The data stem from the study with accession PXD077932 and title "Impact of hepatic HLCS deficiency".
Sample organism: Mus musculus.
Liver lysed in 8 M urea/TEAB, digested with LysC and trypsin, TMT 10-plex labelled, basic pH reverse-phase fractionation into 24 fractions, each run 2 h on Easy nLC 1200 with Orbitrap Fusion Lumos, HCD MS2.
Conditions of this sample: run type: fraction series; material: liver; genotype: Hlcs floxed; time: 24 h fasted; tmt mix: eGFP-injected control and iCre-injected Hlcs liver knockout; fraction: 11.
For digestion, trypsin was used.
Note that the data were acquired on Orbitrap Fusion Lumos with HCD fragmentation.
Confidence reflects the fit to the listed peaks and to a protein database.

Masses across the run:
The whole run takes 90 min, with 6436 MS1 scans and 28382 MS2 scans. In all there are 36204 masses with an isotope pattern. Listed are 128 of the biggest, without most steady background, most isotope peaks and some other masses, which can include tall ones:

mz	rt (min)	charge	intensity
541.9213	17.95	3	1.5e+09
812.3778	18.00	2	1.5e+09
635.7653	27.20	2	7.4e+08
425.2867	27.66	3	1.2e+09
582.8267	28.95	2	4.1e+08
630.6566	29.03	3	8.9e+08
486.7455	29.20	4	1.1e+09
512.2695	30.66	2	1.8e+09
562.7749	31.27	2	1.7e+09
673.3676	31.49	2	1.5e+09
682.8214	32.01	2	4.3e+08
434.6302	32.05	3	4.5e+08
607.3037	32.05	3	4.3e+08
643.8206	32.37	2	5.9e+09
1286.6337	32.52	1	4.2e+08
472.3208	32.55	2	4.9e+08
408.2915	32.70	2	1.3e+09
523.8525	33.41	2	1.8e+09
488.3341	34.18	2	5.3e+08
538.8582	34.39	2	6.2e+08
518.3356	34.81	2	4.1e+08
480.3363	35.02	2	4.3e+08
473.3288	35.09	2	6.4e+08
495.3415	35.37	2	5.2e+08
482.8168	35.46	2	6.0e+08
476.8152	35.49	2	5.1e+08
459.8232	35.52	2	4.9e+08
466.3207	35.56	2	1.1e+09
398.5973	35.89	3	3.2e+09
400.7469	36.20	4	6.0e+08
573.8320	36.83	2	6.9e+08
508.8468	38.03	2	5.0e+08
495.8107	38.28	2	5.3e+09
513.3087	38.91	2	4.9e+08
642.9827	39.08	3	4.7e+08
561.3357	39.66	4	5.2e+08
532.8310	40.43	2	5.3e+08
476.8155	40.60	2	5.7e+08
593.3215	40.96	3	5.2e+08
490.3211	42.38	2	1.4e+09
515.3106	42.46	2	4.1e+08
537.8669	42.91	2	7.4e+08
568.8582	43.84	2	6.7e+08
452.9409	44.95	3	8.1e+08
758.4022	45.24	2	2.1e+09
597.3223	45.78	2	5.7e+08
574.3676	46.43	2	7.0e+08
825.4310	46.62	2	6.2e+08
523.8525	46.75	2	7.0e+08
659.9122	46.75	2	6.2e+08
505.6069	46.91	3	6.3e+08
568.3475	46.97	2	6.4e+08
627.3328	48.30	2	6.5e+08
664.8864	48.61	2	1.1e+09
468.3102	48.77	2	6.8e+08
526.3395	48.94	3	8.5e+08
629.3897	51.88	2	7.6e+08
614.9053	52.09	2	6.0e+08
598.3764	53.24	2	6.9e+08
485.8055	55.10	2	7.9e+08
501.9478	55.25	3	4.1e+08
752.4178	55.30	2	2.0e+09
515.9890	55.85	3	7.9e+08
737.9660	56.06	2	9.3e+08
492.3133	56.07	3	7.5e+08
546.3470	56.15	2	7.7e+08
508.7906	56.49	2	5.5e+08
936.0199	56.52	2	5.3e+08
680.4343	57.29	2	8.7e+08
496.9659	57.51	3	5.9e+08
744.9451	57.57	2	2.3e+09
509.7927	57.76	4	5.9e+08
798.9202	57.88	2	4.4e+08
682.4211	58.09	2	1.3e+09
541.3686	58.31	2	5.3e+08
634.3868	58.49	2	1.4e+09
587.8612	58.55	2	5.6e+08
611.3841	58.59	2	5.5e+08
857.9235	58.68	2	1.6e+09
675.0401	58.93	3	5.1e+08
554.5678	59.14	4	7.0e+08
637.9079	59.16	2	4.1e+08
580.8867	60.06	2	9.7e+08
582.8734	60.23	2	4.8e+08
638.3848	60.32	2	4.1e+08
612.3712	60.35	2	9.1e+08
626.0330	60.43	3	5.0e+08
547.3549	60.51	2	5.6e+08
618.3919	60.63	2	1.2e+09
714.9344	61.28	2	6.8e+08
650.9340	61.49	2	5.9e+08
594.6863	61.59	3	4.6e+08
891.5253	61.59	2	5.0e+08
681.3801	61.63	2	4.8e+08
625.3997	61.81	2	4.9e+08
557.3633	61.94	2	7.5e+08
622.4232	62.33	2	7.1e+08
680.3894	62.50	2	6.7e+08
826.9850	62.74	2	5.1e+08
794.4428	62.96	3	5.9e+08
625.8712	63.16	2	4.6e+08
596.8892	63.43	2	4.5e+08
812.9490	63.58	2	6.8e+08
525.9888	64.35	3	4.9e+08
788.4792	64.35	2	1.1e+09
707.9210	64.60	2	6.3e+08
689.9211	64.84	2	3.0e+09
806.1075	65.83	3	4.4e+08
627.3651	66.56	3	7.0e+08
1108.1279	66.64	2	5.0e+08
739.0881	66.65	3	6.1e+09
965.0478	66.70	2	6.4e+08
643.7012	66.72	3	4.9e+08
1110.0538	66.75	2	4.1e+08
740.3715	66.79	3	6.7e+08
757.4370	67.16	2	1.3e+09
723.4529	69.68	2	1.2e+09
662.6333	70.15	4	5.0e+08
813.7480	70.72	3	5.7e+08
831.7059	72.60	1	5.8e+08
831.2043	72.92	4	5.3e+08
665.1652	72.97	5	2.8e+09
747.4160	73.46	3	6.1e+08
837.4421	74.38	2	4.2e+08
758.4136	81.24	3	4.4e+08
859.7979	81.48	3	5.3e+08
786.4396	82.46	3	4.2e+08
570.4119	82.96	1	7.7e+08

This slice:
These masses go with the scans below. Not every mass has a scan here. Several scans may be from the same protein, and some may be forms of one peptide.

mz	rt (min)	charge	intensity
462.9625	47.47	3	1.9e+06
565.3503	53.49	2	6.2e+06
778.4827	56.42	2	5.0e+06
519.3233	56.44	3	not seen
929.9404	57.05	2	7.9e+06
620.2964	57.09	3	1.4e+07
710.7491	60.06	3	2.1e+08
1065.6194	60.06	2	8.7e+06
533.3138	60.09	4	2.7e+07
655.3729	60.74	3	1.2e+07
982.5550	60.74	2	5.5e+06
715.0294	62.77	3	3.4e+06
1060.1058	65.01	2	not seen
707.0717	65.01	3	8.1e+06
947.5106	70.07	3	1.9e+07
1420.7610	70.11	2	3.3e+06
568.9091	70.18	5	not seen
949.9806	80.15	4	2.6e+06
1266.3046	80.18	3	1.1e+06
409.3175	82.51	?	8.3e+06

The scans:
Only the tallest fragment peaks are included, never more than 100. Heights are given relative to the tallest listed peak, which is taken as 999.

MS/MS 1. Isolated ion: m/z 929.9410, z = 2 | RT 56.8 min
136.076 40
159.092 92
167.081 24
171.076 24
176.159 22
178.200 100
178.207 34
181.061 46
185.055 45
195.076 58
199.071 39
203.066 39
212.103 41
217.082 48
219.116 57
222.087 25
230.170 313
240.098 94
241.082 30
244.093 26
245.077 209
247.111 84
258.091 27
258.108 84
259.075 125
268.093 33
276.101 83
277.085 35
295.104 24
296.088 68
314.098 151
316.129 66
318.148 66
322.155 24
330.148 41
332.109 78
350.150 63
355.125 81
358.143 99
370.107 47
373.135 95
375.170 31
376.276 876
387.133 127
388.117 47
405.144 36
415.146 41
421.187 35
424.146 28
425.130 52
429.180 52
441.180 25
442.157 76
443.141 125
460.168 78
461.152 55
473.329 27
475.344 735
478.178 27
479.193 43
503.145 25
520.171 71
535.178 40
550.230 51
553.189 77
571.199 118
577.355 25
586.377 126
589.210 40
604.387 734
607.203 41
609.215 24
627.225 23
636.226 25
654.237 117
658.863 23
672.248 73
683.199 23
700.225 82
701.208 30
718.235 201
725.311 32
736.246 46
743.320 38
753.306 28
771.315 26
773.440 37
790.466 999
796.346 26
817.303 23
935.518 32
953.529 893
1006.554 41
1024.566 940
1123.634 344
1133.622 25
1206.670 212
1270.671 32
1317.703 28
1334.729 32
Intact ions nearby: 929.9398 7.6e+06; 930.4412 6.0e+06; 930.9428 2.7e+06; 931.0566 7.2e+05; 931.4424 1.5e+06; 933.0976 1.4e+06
Proposed sequence: ESDEQM[+15.9949]VAYWEVK[+229.1629] [almost certain, 99%]
From: Phosphatidylcholine transfer protein (Pctp, Q5SV41)
Peak labels: 136.076 imm(Y) | 159.092 imm(W) | 185.055 int SD-H2O | 199.071 b2-H2O | 203.066 int SD | 217.082 b2 | 219.116 int M[+15.9949]V-CO | 230.170 cleaved tag | 240.098 int EQ-H2O | 245.077 int DE | 247.111 int M[+15.9949]V | 258.108 int EQ | 276.101 int QM[+15.9949] | 314.098 b3-H2O | 316.129 int WE | 318.148 int M[+15.9949]VA | 322.155 int YW-CO | 332.109 b3 | 350.150 int YW | 355.125 int DEQ-H2O | 373.135 int DEQ | 375.170 int QM[+15.9949]V | 376.276 y1 | 387.133 int EQM[+15.9949]-H2O | 405.144 int EQM[+15.9949] | 421.187 int AYW | 443.141 b4-H2O | 460.168 int SDEQ | 461.152 b4 | 475.344 y2 | 479.193 int YWE | 520.171 int DEQM[+15.9949] | 550.230 int AYWE | 571.199 b5-H2O | 586.377 y3-H2O | 589.210 b5 | 604.387 y3 | 672.248 b6-CH4SO | 718.235 b6-H2O | 736.246 b6 | 771.315 b7-CH4SO | 773.440 y4-NH3 | 790.466 y4 | 817.303 b7-H2O | 935.518 y5-H2O | 953.529 y5 | 1006.554 y6-H2O | 1024.566 y6 | 1123.634 y7 | 1206.670 y8-CH4SO | 1270.671 y8 | 1334.729 y9-CH4SO

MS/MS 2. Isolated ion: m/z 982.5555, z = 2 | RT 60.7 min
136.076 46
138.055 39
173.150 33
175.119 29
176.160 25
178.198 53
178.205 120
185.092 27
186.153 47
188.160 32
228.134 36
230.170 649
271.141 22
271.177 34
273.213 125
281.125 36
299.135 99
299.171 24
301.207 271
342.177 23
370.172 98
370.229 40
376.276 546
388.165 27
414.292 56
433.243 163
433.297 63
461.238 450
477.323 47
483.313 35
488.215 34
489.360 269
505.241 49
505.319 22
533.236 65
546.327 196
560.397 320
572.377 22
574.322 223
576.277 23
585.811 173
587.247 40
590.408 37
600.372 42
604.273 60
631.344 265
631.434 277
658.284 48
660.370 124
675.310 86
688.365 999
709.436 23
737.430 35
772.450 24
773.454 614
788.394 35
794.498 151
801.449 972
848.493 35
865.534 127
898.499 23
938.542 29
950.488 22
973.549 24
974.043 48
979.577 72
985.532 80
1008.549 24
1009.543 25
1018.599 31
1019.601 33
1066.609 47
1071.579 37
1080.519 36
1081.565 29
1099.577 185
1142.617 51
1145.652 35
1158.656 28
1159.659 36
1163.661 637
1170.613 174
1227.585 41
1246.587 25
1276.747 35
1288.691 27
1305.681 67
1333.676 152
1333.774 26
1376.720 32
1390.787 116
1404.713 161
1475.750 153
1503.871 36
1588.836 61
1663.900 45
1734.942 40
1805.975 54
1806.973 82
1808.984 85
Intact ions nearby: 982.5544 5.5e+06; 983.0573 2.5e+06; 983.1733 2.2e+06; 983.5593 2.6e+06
Proposed sequence: [+229.1629]-AC[+57.0215]LGGLPSNAYAAIK[+229.1629] [almost certain, 99%]
From: Cathepsin F (Ctsf, Q9R013)
Peak labels: 136.076 imm(Y) | 185.092 int PS | 228.134 int LGG | 230.170 cleaved tag | 273.213 a1 | 281.125 int PSN-H2O | 299.135 int PSN | 301.207 b1 | 370.172 int PSNA | 376.276 y1 | 388.165 int C[+57.0215]LGG | 433.243 a2 | 461.238 b2 | 489.360 y2 | 533.236 int PSNAY | 546.327 a3 | 560.397 y3 | 574.322 b3 | 604.273 int PSNAYA | 631.344 b4 | 631.434 y4 | 660.370 a5 | 688.365 b5 | 773.454 a6 | 794.498 y5 | 801.449 b6 | 865.534 y6 | 898.499 b7 | 973.549 precursor-H2O^2 | 974.043 precursor-NH3^2 | 979.577 y7 | 985.532 b8 | 1066.609 y8 | 1071.579 a9 | 1081.565 b9-H2O | 1099.577 b9 | 1142.617 a10 | 1145.652 y9-H2O | 1163.661 y9 | 1170.613 b10 | 1276.747 y10 | 1305.681 a11 | 1333.676 b11 | 1333.774 y11 | 1376.720 a12 | 1390.787 y12 | 1404.713 b12 | 1475.750 b13 | 1503.871 y13 | 1588.836 b14 | 1663.900 y14

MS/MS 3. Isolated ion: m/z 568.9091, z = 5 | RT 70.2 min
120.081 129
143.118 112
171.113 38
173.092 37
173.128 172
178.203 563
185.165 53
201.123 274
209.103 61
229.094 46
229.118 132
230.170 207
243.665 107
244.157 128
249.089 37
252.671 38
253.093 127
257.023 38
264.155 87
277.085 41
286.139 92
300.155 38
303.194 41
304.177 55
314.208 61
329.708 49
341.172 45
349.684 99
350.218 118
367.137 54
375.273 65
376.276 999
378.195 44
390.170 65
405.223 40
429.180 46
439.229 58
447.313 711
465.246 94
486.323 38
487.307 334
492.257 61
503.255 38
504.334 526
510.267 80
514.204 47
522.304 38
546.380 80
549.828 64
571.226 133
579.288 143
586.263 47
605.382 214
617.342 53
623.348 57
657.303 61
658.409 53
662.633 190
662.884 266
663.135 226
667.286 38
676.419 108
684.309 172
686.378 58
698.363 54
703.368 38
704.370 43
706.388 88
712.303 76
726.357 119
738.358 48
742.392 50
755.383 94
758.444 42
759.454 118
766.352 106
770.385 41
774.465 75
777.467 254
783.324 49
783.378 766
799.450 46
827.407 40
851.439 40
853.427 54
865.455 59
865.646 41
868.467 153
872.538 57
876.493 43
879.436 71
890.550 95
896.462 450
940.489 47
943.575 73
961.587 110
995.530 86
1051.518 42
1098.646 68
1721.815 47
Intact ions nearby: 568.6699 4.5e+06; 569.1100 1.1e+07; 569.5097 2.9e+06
Proposed sequence: VIHDNFGIVEGLM[+15.9949]TTVHAITATQK[+229.1629] [almost certain, 99%]
From: Glyceraldehyde-3-phosphate dehydrogenase (Gapdh, P16858)
Peak labels: 120.081 imm(F) | 143.118 int GI-CO | 171.113 int GI | 173.092 int TA | 173.128 int TV-CO | 185.165 a2 | 201.123 int TV | 209.103 int HA | 229.118 int VE | 230.170 cleaved tag | 244.157 y2-NH3^2 | 249.089 int M[+15.9949]T | 252.671 y2^2 | 253.093 int HD | 286.139 int VEG | 300.155 int EGL | 303.194 y3^2 | 329.708 y4-H2O^2 | 350.218 b3 | 367.137 int HDN | 376.276 y1 | 439.229 int TTVH | 465.246 b4 | 486.323 y2-H2O | 487.307 y2-NH3 | 504.334 y2 | 514.204 int HDNF | 549.828 y8^2 | 579.288 b5 | 605.382 y3 | 658.409 y4-H2O | 676.419 y4 | 698.363 a6 | 726.357 b6 | 755.383 a7 | 759.454 y5-H2O | 766.352 b7-NH3 | 777.467 y5 | 783.378 b7 | 868.467 a8 | 872.538 y6-H2O | 879.436 b8-NH3 | 890.550 y6 | 896.462 b8 | 943.575 y7-H2O | 961.587 y7 | 995.530 b9 | 1098.646 y8

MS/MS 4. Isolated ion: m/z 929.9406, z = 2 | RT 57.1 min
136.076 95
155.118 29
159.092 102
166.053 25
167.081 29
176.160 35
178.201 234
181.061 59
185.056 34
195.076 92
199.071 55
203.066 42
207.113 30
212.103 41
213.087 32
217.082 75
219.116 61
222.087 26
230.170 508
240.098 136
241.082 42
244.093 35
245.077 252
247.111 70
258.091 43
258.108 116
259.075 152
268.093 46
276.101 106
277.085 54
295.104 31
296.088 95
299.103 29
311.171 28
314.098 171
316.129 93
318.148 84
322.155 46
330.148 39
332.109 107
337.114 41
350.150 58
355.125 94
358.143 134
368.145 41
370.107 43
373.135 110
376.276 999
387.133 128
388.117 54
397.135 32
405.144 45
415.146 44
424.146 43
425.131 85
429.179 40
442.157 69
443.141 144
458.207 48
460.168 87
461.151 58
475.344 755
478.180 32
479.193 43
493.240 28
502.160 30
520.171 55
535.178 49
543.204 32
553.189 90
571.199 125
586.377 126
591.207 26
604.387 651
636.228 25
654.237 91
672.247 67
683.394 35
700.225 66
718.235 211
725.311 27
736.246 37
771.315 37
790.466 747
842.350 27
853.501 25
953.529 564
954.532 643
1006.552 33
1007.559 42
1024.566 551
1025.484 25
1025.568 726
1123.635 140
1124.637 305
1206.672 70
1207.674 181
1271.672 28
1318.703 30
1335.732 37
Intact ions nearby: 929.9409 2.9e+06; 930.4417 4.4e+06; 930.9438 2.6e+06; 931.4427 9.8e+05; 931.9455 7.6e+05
The same precursor as scan 1 and at about the same time. Shared peaks include that scan's b6, y1, y2, y3, y4, y5, y6 and y7.
Proposed sequence: ESDEQM[+15.9949]VAYWEVK[+229.1629] [almost certain, 99%]
From: Phosphatidylcholine transfer protein (Pctp, Q5SV41)
Peak labels: 136.076 imm(Y) | 159.092 imm(W) | 185.056 int SD-H2O | 199.071 b2-H2O | 203.066 int SD | 217.082 b2 | 219.116 int M[+15.9949]V-CO | 230.170 cleaved tag | 240.098 int EQ-H2O | 245.077 int DE | 247.111 int M[+15.9949]V | 258.108 int EQ | 276.101 int QM[+15.9949] | 314.098 b3-H2O | 316.129 int WE | 318.148 int M[+15.9949]VA | 322.155 int YW-CO | 332.109 b3 | 350.150 int YW | 355.125 int DEQ-H2O | 373.135 int DEQ | 376.276 y1 | 387.133 int EQM[+15.9949]-H2O | 405.144 int EQM[+15.9949] | 443.141 b4-H2O | 460.168 int SDEQ | 461.151 b4 | 475.344 y2 | 479.193 int YWE | 520.171 int DEQM[+15.9949] | 571.199 b5-H2O | 586.377 y3-H2O | 604.387 y3 | 672.247 b6-CH4SO | 718.235 b6-H2O | 736.246 b6 | 771.315 b7-CH4SO | 790.466 y4 | 842.350 b8-CH4SO | 953.529 y5 | 954.532 y5 M+1 | 1006.552 y6-H2O | 1007.559 y6-H2O M+1 | 1024.566 y6 | 1123.635 y7 | 1206.672 y8-CH4SO

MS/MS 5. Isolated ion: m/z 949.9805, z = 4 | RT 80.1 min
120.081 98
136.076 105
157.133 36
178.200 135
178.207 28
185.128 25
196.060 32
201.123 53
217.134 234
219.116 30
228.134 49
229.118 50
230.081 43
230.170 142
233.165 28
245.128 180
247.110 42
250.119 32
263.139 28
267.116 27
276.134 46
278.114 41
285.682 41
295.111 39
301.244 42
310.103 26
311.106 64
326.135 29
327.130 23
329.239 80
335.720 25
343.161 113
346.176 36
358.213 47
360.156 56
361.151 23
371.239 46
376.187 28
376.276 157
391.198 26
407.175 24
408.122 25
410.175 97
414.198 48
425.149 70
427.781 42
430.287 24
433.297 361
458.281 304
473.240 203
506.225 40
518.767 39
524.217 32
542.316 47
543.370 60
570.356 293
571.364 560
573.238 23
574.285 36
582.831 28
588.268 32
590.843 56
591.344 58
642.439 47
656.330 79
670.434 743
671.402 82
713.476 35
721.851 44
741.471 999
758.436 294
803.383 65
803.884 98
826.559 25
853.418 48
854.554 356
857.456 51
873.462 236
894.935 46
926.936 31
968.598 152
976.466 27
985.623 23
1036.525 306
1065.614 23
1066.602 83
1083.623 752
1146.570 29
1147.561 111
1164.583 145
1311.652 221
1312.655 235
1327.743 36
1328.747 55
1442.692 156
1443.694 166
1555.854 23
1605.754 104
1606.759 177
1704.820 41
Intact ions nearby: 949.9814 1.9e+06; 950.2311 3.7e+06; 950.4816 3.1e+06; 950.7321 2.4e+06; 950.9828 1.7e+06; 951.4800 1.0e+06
Proposed sequence: [+229.1629]-VEIVAINDPFIDLNYM[+15.9949]VYMFQYDSTHGK[+229.1629] [almost certain, 99%]
From: Glyceraldehyde-3-phosphate dehydrogenase (Gapdh, P16858)
Peak labels: 120.081 imm(F) | 136.076 imm(Y) | 157.133 int AI-CO | 185.128 int AI | 201.123 int ID-CO | 217.134 int PF-CO | 219.116 int M[+15.9949]V-CO | 228.134 int IN | 229.118 int ID | 230.170 cleaved tag | 245.128 int PF | 247.110 int M[+15.9949]V | 250.119 int NY-CO | 263.139 int VY | 267.116 int YM-CO | 276.134 int FQ | 278.114 int NY | 285.682 y3^2 | 295.111 int YM | 301.244 a1 | 311.106 int YM[+15.9949] | 327.130 int NDP | 329.239 b1 | 343.161 int IND | 346.176 y7^3 | 358.213 int PFI | 360.156 int DPF | 376.187 int FID | 376.276 y1 | 391.198 int LNY | 407.175 int MFQ | 410.175 int YM[+15.9949]V | 414.198 int AIND | 425.149 int NYM[+15.9949] | 430.287 a2 | 433.297 y2 | 458.281 b2 | 473.240 int DPFI | 506.225 int DLNY | 518.767 y7^2 | 524.217 int NYM[+15.9949]V | 543.370 a3 | 570.356 y3 | 571.364 b3 | 573.238 int YM[+15.9949]VY | 574.285 y8-NH3^2 | 642.439 a4 | 656.330 y9^2 | 670.434 b4 | 671.402 y4 | 713.476 a5 | 721.851 y10^2 | 741.471 b5 | 758.436 y5 | 803.383 y11^2 | 803.884 y11^2 M+1 | 826.559 a6 | 854.554 b6 | 873.462 y6 | 968.598 b7 | 1036.525 y7 | 1065.614 b8-H2O | 1066.602 b8-NH3 | 1083.623 b8 | 1146.570 y8-H2O | 1147.561 y8-NH3 | 1164.583 y8 | 1311.652 y9 | 1312.655 y9 M+1 | 1327.743 b10 | 1328.747 b10 M+1 | 1442.692 y10 | 1443.694 y10 M+1 | 1555.854 b12 | 1605.754 y11 | 1606.759 y11 M+1 | 1704.820 y12

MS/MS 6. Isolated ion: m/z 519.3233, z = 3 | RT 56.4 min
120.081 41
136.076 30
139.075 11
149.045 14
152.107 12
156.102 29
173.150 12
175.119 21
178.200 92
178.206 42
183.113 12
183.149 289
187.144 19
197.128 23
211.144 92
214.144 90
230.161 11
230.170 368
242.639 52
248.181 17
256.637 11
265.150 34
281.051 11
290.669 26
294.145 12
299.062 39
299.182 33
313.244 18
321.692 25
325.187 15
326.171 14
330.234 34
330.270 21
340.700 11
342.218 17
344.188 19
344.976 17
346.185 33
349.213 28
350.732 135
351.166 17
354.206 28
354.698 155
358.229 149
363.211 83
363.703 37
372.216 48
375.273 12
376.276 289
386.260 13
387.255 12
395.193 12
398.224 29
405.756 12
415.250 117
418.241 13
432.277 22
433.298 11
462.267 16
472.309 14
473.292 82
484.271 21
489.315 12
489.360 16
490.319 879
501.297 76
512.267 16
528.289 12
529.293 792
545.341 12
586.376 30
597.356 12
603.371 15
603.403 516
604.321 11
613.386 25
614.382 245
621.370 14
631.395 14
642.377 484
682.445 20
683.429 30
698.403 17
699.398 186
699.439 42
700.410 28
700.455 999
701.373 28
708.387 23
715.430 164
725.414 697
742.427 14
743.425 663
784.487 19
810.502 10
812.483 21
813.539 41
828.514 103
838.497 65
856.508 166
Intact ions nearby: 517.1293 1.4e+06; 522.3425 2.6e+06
Proposed sequence: [+229.1629]-QGNLTLPLNK[+229.1629] [almost certain, 99%]
From: NAD kinase 2, mitochondrial (Nadk2, Q8C5H8)
Peak labels: 183.149 int LP-CO | 211.144 int LP | 230.170 cleaved tag | 325.187 int PLN | 330.234 a1 | 342.218 y4-NH3^2 | 350.732 y4^2 | 358.229 b1 | 376.276 y1 | 387.255 a2 | 398.224 b2-NH3 | 415.250 b2 | 472.309 y2-H2O | 473.292 y2-NH3 | 490.319 y2 | 501.297 a3 | 512.267 b3-NH3 | 529.293 b3 | 586.376 y3-NH3 | 603.403 y3 | 614.382 a4 | 642.377 b4 | 682.445 y4-H2O | 683.429 y4-NH3 | 700.455 y4 | 715.430 a5 | 725.414 b5-H2O | 743.425 b5 | 813.539 y5 | 828.514 a6 | 838.497 b6-H2O | 856.508 b6

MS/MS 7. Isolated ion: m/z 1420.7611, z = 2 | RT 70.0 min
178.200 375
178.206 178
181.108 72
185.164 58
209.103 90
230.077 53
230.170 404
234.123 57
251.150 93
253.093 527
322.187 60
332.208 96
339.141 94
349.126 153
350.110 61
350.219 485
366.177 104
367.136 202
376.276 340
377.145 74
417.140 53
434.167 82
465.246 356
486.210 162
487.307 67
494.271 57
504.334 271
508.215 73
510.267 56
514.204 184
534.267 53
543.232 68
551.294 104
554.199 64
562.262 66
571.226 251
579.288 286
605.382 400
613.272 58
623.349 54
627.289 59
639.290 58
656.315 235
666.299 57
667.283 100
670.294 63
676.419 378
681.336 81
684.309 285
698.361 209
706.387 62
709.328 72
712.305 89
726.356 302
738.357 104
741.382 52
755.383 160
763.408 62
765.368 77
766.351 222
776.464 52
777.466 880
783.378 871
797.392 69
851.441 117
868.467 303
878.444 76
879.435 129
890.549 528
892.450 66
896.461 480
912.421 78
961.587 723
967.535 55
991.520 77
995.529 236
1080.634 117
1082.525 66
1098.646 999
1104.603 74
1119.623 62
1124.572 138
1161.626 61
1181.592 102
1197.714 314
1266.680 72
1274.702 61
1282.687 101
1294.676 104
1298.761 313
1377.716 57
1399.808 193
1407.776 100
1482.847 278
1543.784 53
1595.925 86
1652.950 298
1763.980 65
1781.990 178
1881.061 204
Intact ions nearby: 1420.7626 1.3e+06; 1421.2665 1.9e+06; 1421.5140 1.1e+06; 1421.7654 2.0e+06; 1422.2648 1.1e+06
The same neutral mass as scan 3, in a different charge state and at about the same time. Shared peaks include that scan's y1, y2, y3, y4, y5, y6, y7 and y8.
Proposed sequence: VIHDNFGIVEGLM[+15.9949]TTVHAITATQK[+229.1629] [almost certain, 99%]
From: Glyceraldehyde-3-phosphate dehydrogenase (Gapdh, P16858)
Peak labels: 181.108 int HA-CO | 185.164 a2 | 209.103 int HA | 230.077 int DN | 230.170 cleaved tag | 251.150 int IH | 253.093 int HD | 322.187 int HAI | 332.208 b3-H2O | 350.219 b3 | 366.177 int IHD | 367.136 int HDN | 376.276 y1 | 377.145 int DNF | 434.167 int DNFG | 465.246 b4 | 487.307 y2-NH3 | 504.334 y2 | 514.204 int HDNF | 551.294 a5 | 562.262 b5-NH3 | 579.288 b5 | 605.382 y3 | 676.419 y4 | 698.361 a6 | 709.328 b6-NH3 | 726.356 b6 | 755.383 a7 | 765.368 b7-H2O | 766.351 b7-NH3 | 777.466 y5 | 783.378 b7 | 868.467 a8 | 878.444 b8-H2O | 879.435 b8-NH3 | 890.549 y6 | 896.461 b8 | 961.587 y7 | 967.535 a9 | 995.529 b9 | 1080.634 y8-H2O | 1098.646 y8 | 1124.572 b10 | 1181.592 b11 | 1197.714 y9 | 1266.680 a12 | 1294.676 b12 | 1298.761 y10 | 1377.716 b13-CH4SO | 1399.808 y11 | 1482.847 y12-CH4SO | 1595.925 y13-CH4SO | 1652.950 y14-CH4SO | 1781.990 y15-CH4SO | 1881.061 y16-CH4SO

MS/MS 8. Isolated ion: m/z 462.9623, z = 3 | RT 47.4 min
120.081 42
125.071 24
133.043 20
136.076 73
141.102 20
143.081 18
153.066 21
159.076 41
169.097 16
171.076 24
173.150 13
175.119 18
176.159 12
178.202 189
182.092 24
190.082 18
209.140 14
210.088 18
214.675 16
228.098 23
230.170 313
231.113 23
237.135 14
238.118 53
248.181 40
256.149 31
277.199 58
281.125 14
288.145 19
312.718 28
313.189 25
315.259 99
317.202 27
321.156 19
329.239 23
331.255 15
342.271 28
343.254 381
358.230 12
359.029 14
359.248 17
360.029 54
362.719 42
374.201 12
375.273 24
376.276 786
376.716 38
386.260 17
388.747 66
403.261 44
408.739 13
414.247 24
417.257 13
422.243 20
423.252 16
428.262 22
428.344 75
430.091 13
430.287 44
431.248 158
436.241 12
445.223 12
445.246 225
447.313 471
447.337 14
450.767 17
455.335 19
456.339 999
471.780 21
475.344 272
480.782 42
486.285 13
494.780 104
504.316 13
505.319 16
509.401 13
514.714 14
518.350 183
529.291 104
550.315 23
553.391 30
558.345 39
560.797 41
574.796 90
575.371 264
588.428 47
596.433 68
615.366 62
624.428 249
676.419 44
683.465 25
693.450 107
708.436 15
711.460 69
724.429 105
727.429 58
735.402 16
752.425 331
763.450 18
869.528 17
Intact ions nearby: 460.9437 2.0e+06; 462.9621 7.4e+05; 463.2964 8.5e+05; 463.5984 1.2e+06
Proposed sequence: [+229.1629]-IIPASTGAAK[+229.1629] [almost certain, 99%]
From: Glyceraldehyde-3-phosphate dehydrogenase (Gapdh, P16858)
Peak labels: 141.102 int PA-CO | 143.081 int AA | 159.076 int AS | 169.097 int PA | 230.170 cleaved tag | 315.259 a1 | 343.254 b1 | 359.248 y1-NH3 | 376.276 y1 | 408.739 y7-H2O^2 | 428.344 a2 | 430.287 y2-NH3 | 447.313 y2 | 456.339 b2 | 518.350 y3 | 553.391 b3 | 558.345 y4-NH3 | 575.371 y4 | 596.433 a4 | 624.428 b4 | 676.419 y5 | 683.465 a5 | 693.450 b5-H2O | 711.460 b5 | 763.450 y6 | 869.528 b7

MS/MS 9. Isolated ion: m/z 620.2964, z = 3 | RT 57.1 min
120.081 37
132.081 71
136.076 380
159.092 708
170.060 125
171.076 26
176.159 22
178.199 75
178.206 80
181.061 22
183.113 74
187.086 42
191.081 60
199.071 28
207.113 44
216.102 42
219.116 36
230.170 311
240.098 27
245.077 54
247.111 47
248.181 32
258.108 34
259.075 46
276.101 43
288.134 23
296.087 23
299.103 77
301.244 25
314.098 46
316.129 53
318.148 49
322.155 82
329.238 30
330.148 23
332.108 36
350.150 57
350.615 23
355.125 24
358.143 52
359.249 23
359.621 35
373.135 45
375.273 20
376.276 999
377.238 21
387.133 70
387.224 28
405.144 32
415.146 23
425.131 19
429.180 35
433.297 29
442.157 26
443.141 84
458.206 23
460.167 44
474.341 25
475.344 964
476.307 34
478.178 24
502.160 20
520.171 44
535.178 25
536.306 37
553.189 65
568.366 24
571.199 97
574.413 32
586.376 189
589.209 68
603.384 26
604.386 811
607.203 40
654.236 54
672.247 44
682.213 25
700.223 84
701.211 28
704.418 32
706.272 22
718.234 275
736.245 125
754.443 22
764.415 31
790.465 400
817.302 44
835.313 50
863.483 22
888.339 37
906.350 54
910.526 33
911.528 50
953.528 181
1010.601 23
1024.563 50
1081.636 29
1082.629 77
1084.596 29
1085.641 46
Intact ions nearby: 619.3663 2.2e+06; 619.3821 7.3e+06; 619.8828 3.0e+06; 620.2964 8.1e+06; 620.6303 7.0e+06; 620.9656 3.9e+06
Same neutral mass as scan 1, at another charge and at about the same time. Recurring here: that scan's b5, b6, y1, y2, y3, y4, y5 and y6.
Proposed sequence: ESDEQM[+15.9949]VAYWEVK[+229.1629] [almost certain, 98%]
From: Phosphatidylcholine transfer protein (Pctp, Q5SV41)
Peak labels: 136.076 imm(Y) | 159.092 imm(W) | 199.071 b2-H2O | 219.116 int M[+15.9949]V-CO | 230.170 cleaved tag | 240.098 int EQ-H2O | 245.077 int DE | 247.111 int M[+15.9949]V | 258.108 int EQ | 276.101 int QM[+15.9949] | 288.134 int WE-CO | 314.098 b3-H2O | 316.129 int WE | 318.148 int M[+15.9949]VA | 322.155 int YW-CO | 332.108 b3 | 350.150 int YW | 355.125 int DEQ-H2O | 359.249 y1-NH3 | 373.135 int DEQ | 376.276 y1 | 387.133 int EQM[+15.9949]-H2O | 387.224 y4-NH3^2 | 405.144 int EQM[+15.9949] | 443.141 b4-H2O | 460.167 int SDEQ | 475.344 y2 | 520.171 int DEQM[+15.9949] | 571.199 b5-H2O | 586.376 y3-H2O | 589.209 b5 | 604.386 y3 | 672.247 b6-CH4SO | 718.234 b6-H2O | 736.245 b6 | 790.465 y4 | 817.302 b7-H2O | 835.313 b7 | 888.339 b8-H2O | 906.350 b8 | 953.528 y5 | 1024.563 y6

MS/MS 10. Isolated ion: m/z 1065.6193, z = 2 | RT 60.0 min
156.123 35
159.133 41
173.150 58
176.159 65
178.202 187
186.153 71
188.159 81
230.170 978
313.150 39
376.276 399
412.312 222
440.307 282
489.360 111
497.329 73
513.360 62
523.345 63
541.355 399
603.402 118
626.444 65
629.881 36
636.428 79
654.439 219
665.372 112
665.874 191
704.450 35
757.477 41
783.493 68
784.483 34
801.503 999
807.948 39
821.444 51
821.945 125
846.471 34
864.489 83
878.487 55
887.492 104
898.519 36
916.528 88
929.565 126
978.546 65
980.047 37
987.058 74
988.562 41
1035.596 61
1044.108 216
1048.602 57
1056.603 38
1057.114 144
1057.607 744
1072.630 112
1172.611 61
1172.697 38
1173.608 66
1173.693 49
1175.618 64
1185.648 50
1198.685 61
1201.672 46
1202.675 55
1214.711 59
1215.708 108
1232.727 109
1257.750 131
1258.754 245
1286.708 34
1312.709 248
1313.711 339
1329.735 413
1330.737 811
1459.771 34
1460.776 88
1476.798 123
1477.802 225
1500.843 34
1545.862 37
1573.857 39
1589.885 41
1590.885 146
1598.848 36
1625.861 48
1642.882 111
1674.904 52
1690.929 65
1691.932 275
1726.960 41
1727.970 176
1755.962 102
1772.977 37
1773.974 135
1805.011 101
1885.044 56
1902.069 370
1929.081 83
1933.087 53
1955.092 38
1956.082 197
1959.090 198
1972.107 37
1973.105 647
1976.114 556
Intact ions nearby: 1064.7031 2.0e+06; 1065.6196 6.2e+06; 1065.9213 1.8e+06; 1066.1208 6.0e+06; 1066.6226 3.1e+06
Proposed sequence: [+229.1629]-PITIFQERDPTNIK[+229.1629] [almost certain, 99%]
From: Glyceraldehyde-3-phosphate dehydrogenase (Gapdh, P16858)
Peak labels: 230.170 cleaved tag | 313.150 int PTN | 376.276 y1 | 412.312 a2 | 440.307 b2 | 489.360 y2 | 513.360 a3 | 523.345 b3-H2O | 541.355 b3 | 603.402 y3 | 626.444 a4 | 636.428 b4-H2O | 654.439 b4 | 665.372 b9^2 | 704.450 y4 | 783.493 b5-H2O | 784.483 y5-NH3 | 801.503 b5 | 821.444 b12^2 | 898.519 y6-H2O | 916.528 y6 | 929.565 b6 | 1057.114 precursor-NH3^2 | 1072.630 y7 | 1201.672 y8 | 1202.675 y8 M+1 | 1214.711 b8 | 1312.709 b9-NH3 | 1313.711 b9-NH3 M+1 | 1329.735 b9 | 1459.771 y10-NH3 | 1476.798 y10 | 1589.885 y11 | 1690.929 y12

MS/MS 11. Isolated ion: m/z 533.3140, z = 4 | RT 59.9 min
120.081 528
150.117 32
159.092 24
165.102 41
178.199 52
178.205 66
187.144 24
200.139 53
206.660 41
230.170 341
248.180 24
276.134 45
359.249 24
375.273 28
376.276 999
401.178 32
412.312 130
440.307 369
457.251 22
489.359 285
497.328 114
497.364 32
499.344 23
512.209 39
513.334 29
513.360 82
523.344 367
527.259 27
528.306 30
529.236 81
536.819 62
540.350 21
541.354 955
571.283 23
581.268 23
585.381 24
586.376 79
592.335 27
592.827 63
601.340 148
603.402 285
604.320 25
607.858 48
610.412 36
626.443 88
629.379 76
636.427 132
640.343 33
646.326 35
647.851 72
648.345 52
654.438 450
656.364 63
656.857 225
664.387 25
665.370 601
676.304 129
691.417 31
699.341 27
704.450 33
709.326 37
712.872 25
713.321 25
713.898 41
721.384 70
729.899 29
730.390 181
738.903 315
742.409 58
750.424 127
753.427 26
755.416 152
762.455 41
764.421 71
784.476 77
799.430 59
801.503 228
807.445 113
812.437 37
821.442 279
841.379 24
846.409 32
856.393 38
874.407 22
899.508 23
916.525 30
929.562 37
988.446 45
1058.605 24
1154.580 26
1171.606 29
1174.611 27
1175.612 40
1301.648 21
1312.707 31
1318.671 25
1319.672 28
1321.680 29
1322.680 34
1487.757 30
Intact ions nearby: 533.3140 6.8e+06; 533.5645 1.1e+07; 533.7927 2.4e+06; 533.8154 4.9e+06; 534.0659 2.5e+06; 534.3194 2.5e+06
Same neutral mass as scan 10, at another charge and at about the same time. Shared peaks include that scan's b6, b9^2, b12^2, y1, y2, y3, y4 and y6.
Proposed sequence: [+229.1629]-PITIFQERDPTNIK[+229.1629] [almost certain, 99%]
From: Glyceraldehyde-3-phosphate dehydrogenase (Gapdh, P16858)
Peak labels: 120.081 imm(F) | 230.170 cleaved tag | 276.134 int FQ | 359.249 y1-NH3 | 376.276 y1 | 401.178 int ERD | 412.312 a2 | 440.307 b2 | 489.359 y2 | 513.360 a3 | 523.344 b3-H2O | 528.306 y7-NH3^2 | 529.236 int QERD | 536.819 y7^2 | 541.354 b3 | 586.376 y3-NH3 | 592.335 y8-H2O^2 | 592.827 y8-NH3^2 | 601.340 y8^2 | 603.402 y3 | 607.858 b8^2 | 626.443 a4 | 636.427 b4-H2O | 654.438 b4 | 656.364 b9-H2O^2 | 656.857 b9-NH3^2 | 665.370 b9^2 | 704.450 y4 | 713.898 b10^2 | 729.899 y10-H2O^2 | 730.390 y10-NH3^2 | 738.903 y10^2 | 755.416 b11-H2O^2 | 764.421 b11^2 | 784.476 y5-NH3 | 801.503 b5 | 812.437 b12-H2O^2 | 821.442 b12^2 | 899.508 y6-NH3 | 916.525 y6 | 929.562 b6 | 1058.605 b7 | 1312.707 b9-NH3

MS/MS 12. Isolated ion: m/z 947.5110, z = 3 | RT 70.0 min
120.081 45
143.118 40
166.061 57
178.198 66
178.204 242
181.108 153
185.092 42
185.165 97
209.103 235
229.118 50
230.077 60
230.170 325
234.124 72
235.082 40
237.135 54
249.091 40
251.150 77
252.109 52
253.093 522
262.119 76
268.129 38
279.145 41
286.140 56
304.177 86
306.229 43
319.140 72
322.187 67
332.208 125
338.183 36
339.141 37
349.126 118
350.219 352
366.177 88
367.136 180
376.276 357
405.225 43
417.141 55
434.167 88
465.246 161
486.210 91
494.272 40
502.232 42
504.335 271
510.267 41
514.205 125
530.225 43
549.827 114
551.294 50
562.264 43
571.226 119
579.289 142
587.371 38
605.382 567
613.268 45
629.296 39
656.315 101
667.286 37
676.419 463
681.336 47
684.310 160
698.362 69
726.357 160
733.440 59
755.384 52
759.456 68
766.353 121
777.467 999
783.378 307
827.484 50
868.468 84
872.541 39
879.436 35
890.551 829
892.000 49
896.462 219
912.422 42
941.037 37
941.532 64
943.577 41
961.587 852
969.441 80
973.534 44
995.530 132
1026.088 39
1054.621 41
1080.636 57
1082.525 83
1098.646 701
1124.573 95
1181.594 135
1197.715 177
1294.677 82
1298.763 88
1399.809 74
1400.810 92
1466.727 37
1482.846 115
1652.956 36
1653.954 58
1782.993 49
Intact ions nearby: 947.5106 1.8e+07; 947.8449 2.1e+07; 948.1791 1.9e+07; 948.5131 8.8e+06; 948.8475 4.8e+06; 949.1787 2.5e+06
Same neutral mass as scan 3, in a different charge state and at about the same time. Shared peaks include scan 3's y2, y3, y4, y5, y6, y7, y8 and y8^2.
Proposed sequence: VIHDNFGIVEGLM[+15.9949]TTVHAITATQK[+229.1629] [almost certain, 99%]
From: Glyceraldehyde-3-phosphate dehydrogenase (Gapdh, P16858)
Peak labels: 120.081 imm(F) | 181.108 int HA-CO | 185.165 a2 | 209.103 int HA | 229.118 int VE | 230.077 int DN | 230.170 cleaved tag | 234.124 int NF-CO | 237.135 int VH | 249.091 int M[+15.9949]T | 251.150 int IH | 253.093 int HD | 262.119 int NF | 268.129 int VEG-H2O | 286.140 int VEG | 319.140 int NFG | 322.187 int HAI | 332.208 b3-H2O | 338.183 int TVH | 350.219 b3 | 366.177 int IHD | 367.136 int HDN | 376.276 y1 | 434.167 int DNFG | 465.246 b4 | 504.335 y2 | 514.205 int HDNF | 549.827 y8^2 | 551.294 a5 | 562.264 b5-NH3 | 579.289 b5 | 587.371 y3-H2O | 605.382 y3 | 676.419 y4 | 698.362 a6 | 726.357 b6 | 755.384 a7 | 759.456 y5-H2O | 766.353 b7-NH3 | 777.467 y5 | 783.378 b7 | 868.468 a8 | 872.541 y6-H2O | 879.436 b8-NH3 | 890.551 y6 | 896.462 b8 | 943.577 y7-H2O | 961.587 y7 | 995.530 b9 | 1080.636 y8-H2O | 1098.646 y8 | 1124.573 b10 | 1181.594 b11 | 1197.715 y9 | 1294.677 b12 | 1298.763 y10 | 1399.809 y11 | 1400.810 y11 M+1 | 1482.846 y12-CH4SO | 1652.956 y14-CH4SO | 1653.954 y14-CH4SO M+1

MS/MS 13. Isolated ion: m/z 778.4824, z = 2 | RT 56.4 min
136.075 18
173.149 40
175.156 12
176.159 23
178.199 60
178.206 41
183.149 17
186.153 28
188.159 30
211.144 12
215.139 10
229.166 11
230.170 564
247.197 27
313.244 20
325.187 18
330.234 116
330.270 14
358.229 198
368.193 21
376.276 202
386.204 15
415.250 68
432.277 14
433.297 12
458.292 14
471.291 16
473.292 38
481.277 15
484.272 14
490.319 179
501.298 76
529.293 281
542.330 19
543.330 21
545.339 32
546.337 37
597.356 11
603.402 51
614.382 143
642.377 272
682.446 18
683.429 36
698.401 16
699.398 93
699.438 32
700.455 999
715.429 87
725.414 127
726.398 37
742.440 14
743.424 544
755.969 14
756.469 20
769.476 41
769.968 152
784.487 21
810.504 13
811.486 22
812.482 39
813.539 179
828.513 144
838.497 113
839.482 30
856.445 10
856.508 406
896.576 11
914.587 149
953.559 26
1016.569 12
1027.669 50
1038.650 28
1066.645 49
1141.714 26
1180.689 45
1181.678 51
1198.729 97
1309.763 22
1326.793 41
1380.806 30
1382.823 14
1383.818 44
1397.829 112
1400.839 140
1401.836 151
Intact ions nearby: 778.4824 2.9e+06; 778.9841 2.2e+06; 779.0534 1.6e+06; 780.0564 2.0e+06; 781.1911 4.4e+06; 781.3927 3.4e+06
Same neutral mass as scan 6, at another charge and at about the same time. Recurring here: scan 6's b4, b5, b6, y1, y2, y3, y4 and y5.
Proposed sequence: [+229.1629]-QGNLTLPLNK[+229.1629] [almost certain, 99%]
From: NAD kinase 2, mitochondrial (Nadk2, Q8C5H8)
Peak labels: 183.149 int LP-CO | 211.144 int LP | 215.139 int LT | 230.170 cleaved tag | 325.187 int PLN | 330.234 a1 | 358.229 b1 | 376.276 y1 | 386.204 int GNLT | 415.250 b2 | 473.292 y2-NH3 | 490.319 y2 | 501.298 a3 | 529.293 b3 | 603.402 y3 | 614.382 a4 | 642.377 b4 | 682.446 y4-H2O | 683.429 y4-NH3 | 700.455 y4 | 715.429 a5 | 725.414 b5-H2O | 726.398 b5-NH3 | 743.424 b5 | 769.476 precursor-H2O^2 | 769.968 precursor-NH3^2 | 813.539 y5 | 828.513 a6 | 838.497 b6-H2O | 839.482 b6-NH3 | 856.508 b6 | 896.576 y6-H2O | 914.587 y6 | 953.559 b7 | 1027.669 y7 | 1038.650 a8 | 1066.645 b8 | 1141.714 y8 | 1180.689 b9 | 1198.729 y9

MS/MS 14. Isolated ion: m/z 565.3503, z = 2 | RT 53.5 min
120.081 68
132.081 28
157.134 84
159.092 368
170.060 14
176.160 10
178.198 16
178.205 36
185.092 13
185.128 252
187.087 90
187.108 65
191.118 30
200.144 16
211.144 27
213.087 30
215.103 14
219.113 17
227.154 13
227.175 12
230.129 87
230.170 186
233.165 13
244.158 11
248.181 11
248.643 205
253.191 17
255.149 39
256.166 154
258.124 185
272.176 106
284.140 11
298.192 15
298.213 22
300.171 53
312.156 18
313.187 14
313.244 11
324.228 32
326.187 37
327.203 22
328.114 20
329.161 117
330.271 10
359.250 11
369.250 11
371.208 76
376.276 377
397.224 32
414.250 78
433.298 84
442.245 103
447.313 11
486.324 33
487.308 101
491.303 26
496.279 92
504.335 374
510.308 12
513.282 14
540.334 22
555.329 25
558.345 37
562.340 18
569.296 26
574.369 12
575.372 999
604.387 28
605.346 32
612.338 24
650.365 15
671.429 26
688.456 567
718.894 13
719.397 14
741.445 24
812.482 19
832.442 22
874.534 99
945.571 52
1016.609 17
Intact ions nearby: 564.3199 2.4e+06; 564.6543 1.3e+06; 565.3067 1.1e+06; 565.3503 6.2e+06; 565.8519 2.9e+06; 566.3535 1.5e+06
Proposed sequence: IAAWLAQK[+229.1629] [almost certain, 99%]
From: Cathepsin F (Ctsf, Q9R013)
Peak labels: 157.134 a2 | 159.092 imm(W) | 185.128 b2 | 230.129 int AW-CO | 230.170 cleaved tag | 256.166 b3 | 258.124 int AW | 272.176 int WL-CO | 300.171 int WL | 313.187 int LAQ | 329.161 int AAW | 359.250 y1-NH3 | 371.208 int AWL | 376.276 y1 | 414.250 a4 | 442.245 b4 | 486.324 y2-H2O | 487.308 y2-NH3 | 504.335 y2 | 555.329 b5 | 558.345 y3-NH3 | 575.372 y3 | 671.429 y4-NH3 | 688.456 y4 | 874.534 y5 | 945.571 y6 | 1016.609 y7

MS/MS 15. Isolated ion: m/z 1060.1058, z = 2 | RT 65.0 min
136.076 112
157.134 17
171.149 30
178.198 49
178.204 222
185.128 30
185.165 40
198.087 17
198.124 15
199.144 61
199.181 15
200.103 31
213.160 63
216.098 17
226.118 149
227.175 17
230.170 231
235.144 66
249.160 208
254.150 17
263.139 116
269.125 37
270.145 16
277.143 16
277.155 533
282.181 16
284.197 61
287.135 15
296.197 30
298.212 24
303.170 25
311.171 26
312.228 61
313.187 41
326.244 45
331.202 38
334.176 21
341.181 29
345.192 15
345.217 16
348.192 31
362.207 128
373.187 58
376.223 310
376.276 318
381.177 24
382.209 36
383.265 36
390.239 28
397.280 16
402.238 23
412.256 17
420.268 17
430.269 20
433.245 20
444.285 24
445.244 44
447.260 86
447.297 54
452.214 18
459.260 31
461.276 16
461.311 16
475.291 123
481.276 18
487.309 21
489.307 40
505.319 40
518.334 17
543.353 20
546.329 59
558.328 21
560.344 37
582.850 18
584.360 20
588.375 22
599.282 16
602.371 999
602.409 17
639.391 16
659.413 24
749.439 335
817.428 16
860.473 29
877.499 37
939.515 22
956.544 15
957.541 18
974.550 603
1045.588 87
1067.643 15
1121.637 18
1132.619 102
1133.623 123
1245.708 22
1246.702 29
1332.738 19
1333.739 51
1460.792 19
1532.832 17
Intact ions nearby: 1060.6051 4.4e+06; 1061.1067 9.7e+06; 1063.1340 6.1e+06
Proposed sequence: IYVVLAQSISAPQFPEK[+229.1629] [almost certain, 99%]
From: Phosphatidylcholine transfer protein (Pctp, Q5SV41)
Peak labels: 136.076 imm(Y) | 157.134 int LA-CO | 171.149 int VV-CO | 185.128 int LA | 185.165 int VL-CO | 198.087 int QS-H2O | 198.124 int PQ-CO | 199.144 int VV | 200.103 int AQ | 213.160 int VL | 216.098 int QS | 226.118 int PQ | 230.170 cleaved tag | 235.144 int YV-CO | 249.160 a2 | 263.139 int YV | 269.125 int AQS-H2O | 277.155 b2 | 284.197 int VLA | 287.135 int AQS | 312.228 int VVL | 313.187 int LAQ | 362.207 int YVV | 373.187 int PQF | 376.223 b3 | 376.276 y1 | 383.265 int VVLA | 412.256 int VLAQ | 447.297 a4 | 475.291 b4 | 487.309 y2-H2O | 505.319 y2 | 584.360 y3-H2O | 588.375 b5 | 599.282 int PQFPE | 602.371 y3 | 659.413 b6 | 749.439 y4 | 860.473 y5-NH3 | 877.499 y5 | 956.544 y6-H2O | 974.550 y6 | 1045.588 y7 | 1132.619 y8 | 1133.623 y8 M+1 | 1245.708 y9 | 1246.702 y9 M+1 | 1332.738 y10 | 1460.792 y11

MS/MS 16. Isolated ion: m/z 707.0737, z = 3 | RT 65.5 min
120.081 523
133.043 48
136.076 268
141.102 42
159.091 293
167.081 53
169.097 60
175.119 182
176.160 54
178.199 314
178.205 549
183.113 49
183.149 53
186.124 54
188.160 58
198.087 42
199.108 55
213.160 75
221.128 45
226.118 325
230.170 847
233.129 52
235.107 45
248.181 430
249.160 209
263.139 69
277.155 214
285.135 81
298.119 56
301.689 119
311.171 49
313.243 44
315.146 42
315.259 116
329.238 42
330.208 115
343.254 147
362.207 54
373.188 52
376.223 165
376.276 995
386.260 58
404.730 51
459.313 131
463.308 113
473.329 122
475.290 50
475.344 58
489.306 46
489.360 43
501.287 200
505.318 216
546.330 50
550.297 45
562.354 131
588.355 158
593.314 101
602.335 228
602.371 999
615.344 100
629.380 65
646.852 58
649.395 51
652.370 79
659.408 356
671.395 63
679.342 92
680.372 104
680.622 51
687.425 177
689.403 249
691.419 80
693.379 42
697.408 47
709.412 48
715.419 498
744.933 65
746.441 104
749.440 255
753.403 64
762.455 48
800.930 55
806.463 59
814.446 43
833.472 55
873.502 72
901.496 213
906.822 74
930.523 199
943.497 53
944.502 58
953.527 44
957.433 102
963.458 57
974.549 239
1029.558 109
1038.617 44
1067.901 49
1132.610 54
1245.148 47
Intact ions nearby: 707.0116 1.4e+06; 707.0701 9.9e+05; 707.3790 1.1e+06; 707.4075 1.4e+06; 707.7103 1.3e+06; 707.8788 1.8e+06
The same neutral mass as scan 15, in a different charge state and at about the same time. The peaks in common include that scan's b4, b6, y1, y2, y3, y4, y6 and y8.
Proposed sequence: IYVVLAQSISAPQFPEK[+229.1629] [almost certain, 99%]
From: Phosphatidylcholine transfer protein (Pctp, Q5SV41)
Peak labels: 120.081 imm(F) | 136.076 imm(Y) | 230.170 cleaved tag | 249.160 a2 | 277.155 b2 | 301.689 y3^2 | 362.207 int YVV | 373.188 int PQF | 376.223 b3 | 376.276 y1 | 475.290 b4 | 505.318 y2 | 602.371 y3 | 659.408 b6 | 749.440 y4 | 814.446 y13-NH3^2 | 974.549 y6 | 1132.610 y8

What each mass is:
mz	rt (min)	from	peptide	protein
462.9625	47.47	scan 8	[+229.1629]-IIPASTGAAK[+229.1629]	Gapdh
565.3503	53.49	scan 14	IAAWLAQK[+229.1629]	Ctsf
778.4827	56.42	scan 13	[+229.1629]-QGNLTLPLNK[+229.1629]	Nadk2
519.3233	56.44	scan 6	[+229.1629]-QGNLTLPLNK[+229.1629]	Nadk2
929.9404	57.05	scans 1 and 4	ESDEQM[+15.9949]VAYWEVK[+229.1629]	Pctp
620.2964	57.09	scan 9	ESDEQM[+15.9949]VAYWEVK[+229.1629]	Pctp
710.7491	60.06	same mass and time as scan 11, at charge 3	[+229.1629]-PITIFQERDPTNIK[+229.1629]	Gapdh
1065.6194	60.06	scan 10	[+229.1629]-PITIFQERDPTNIK[+229.1629]	Gapdh
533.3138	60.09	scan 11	[+229.1629]-PITIFQERDPTNIK[+229.1629]	Gapdh
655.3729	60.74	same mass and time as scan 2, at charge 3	[+229.1629]-AC[+57.0215]LGGLPSNAYAAIK[+229.1629]	Ctsf
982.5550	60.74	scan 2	[+229.1629]-AC[+57.0215]LGGLPSNAYAAIK[+229.1629]	Ctsf
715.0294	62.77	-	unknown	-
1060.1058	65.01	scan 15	IYVVLAQSISAPQFPEK[+229.1629]	Pctp
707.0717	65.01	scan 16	IYVVLAQSISAPQFPEK[+229.1629]	Pctp
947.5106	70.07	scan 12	VIHDNFGIVEGLM[+15.9949]TTVHAITATQK[+229.1629]	Gapdh
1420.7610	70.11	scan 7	VIHDNFGIVEGLM[+15.9949]TTVHAITATQK[+229.1629]	Gapdh
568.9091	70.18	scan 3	VIHDNFGIVEGLM[+15.9949]TTVHAITATQK[+229.1629]	Gapdh
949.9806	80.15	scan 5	[+229.1629]-VEIVAINDPFIDLNYM[+15.9949]VYMFQYDSTHGK[+229.1629]	Gapdh
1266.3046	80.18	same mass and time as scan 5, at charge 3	[+229.1629]-VEIVAINDPFIDLNYM[+15.9949]VYMFQYDSTHGK[+229.1629]	Gapdh
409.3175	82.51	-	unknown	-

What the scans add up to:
- Scans 1, 4, 9, 15 and 16: 2 peptides of Phosphatidylcholine transfer protein (Pctp, Q5SV41). These scans cover residues 92-104 and 130-146 of its 214 residues.
- Scans 2 and 14: 2 peptides of Cathepsin F (Ctsf, Q9R013). These scans cover residues 310-324 and 368-375 of its 462 residues.
- Scans 3, 5, 7, 8, 10, 11 and 12: 4 peptides of Glyceraldehyde-3-phosphate dehydrogenase (Gapdh, P16858). These scans cover residues 26-53, 71-84, 161-184 and 204-213 of its 333 residues.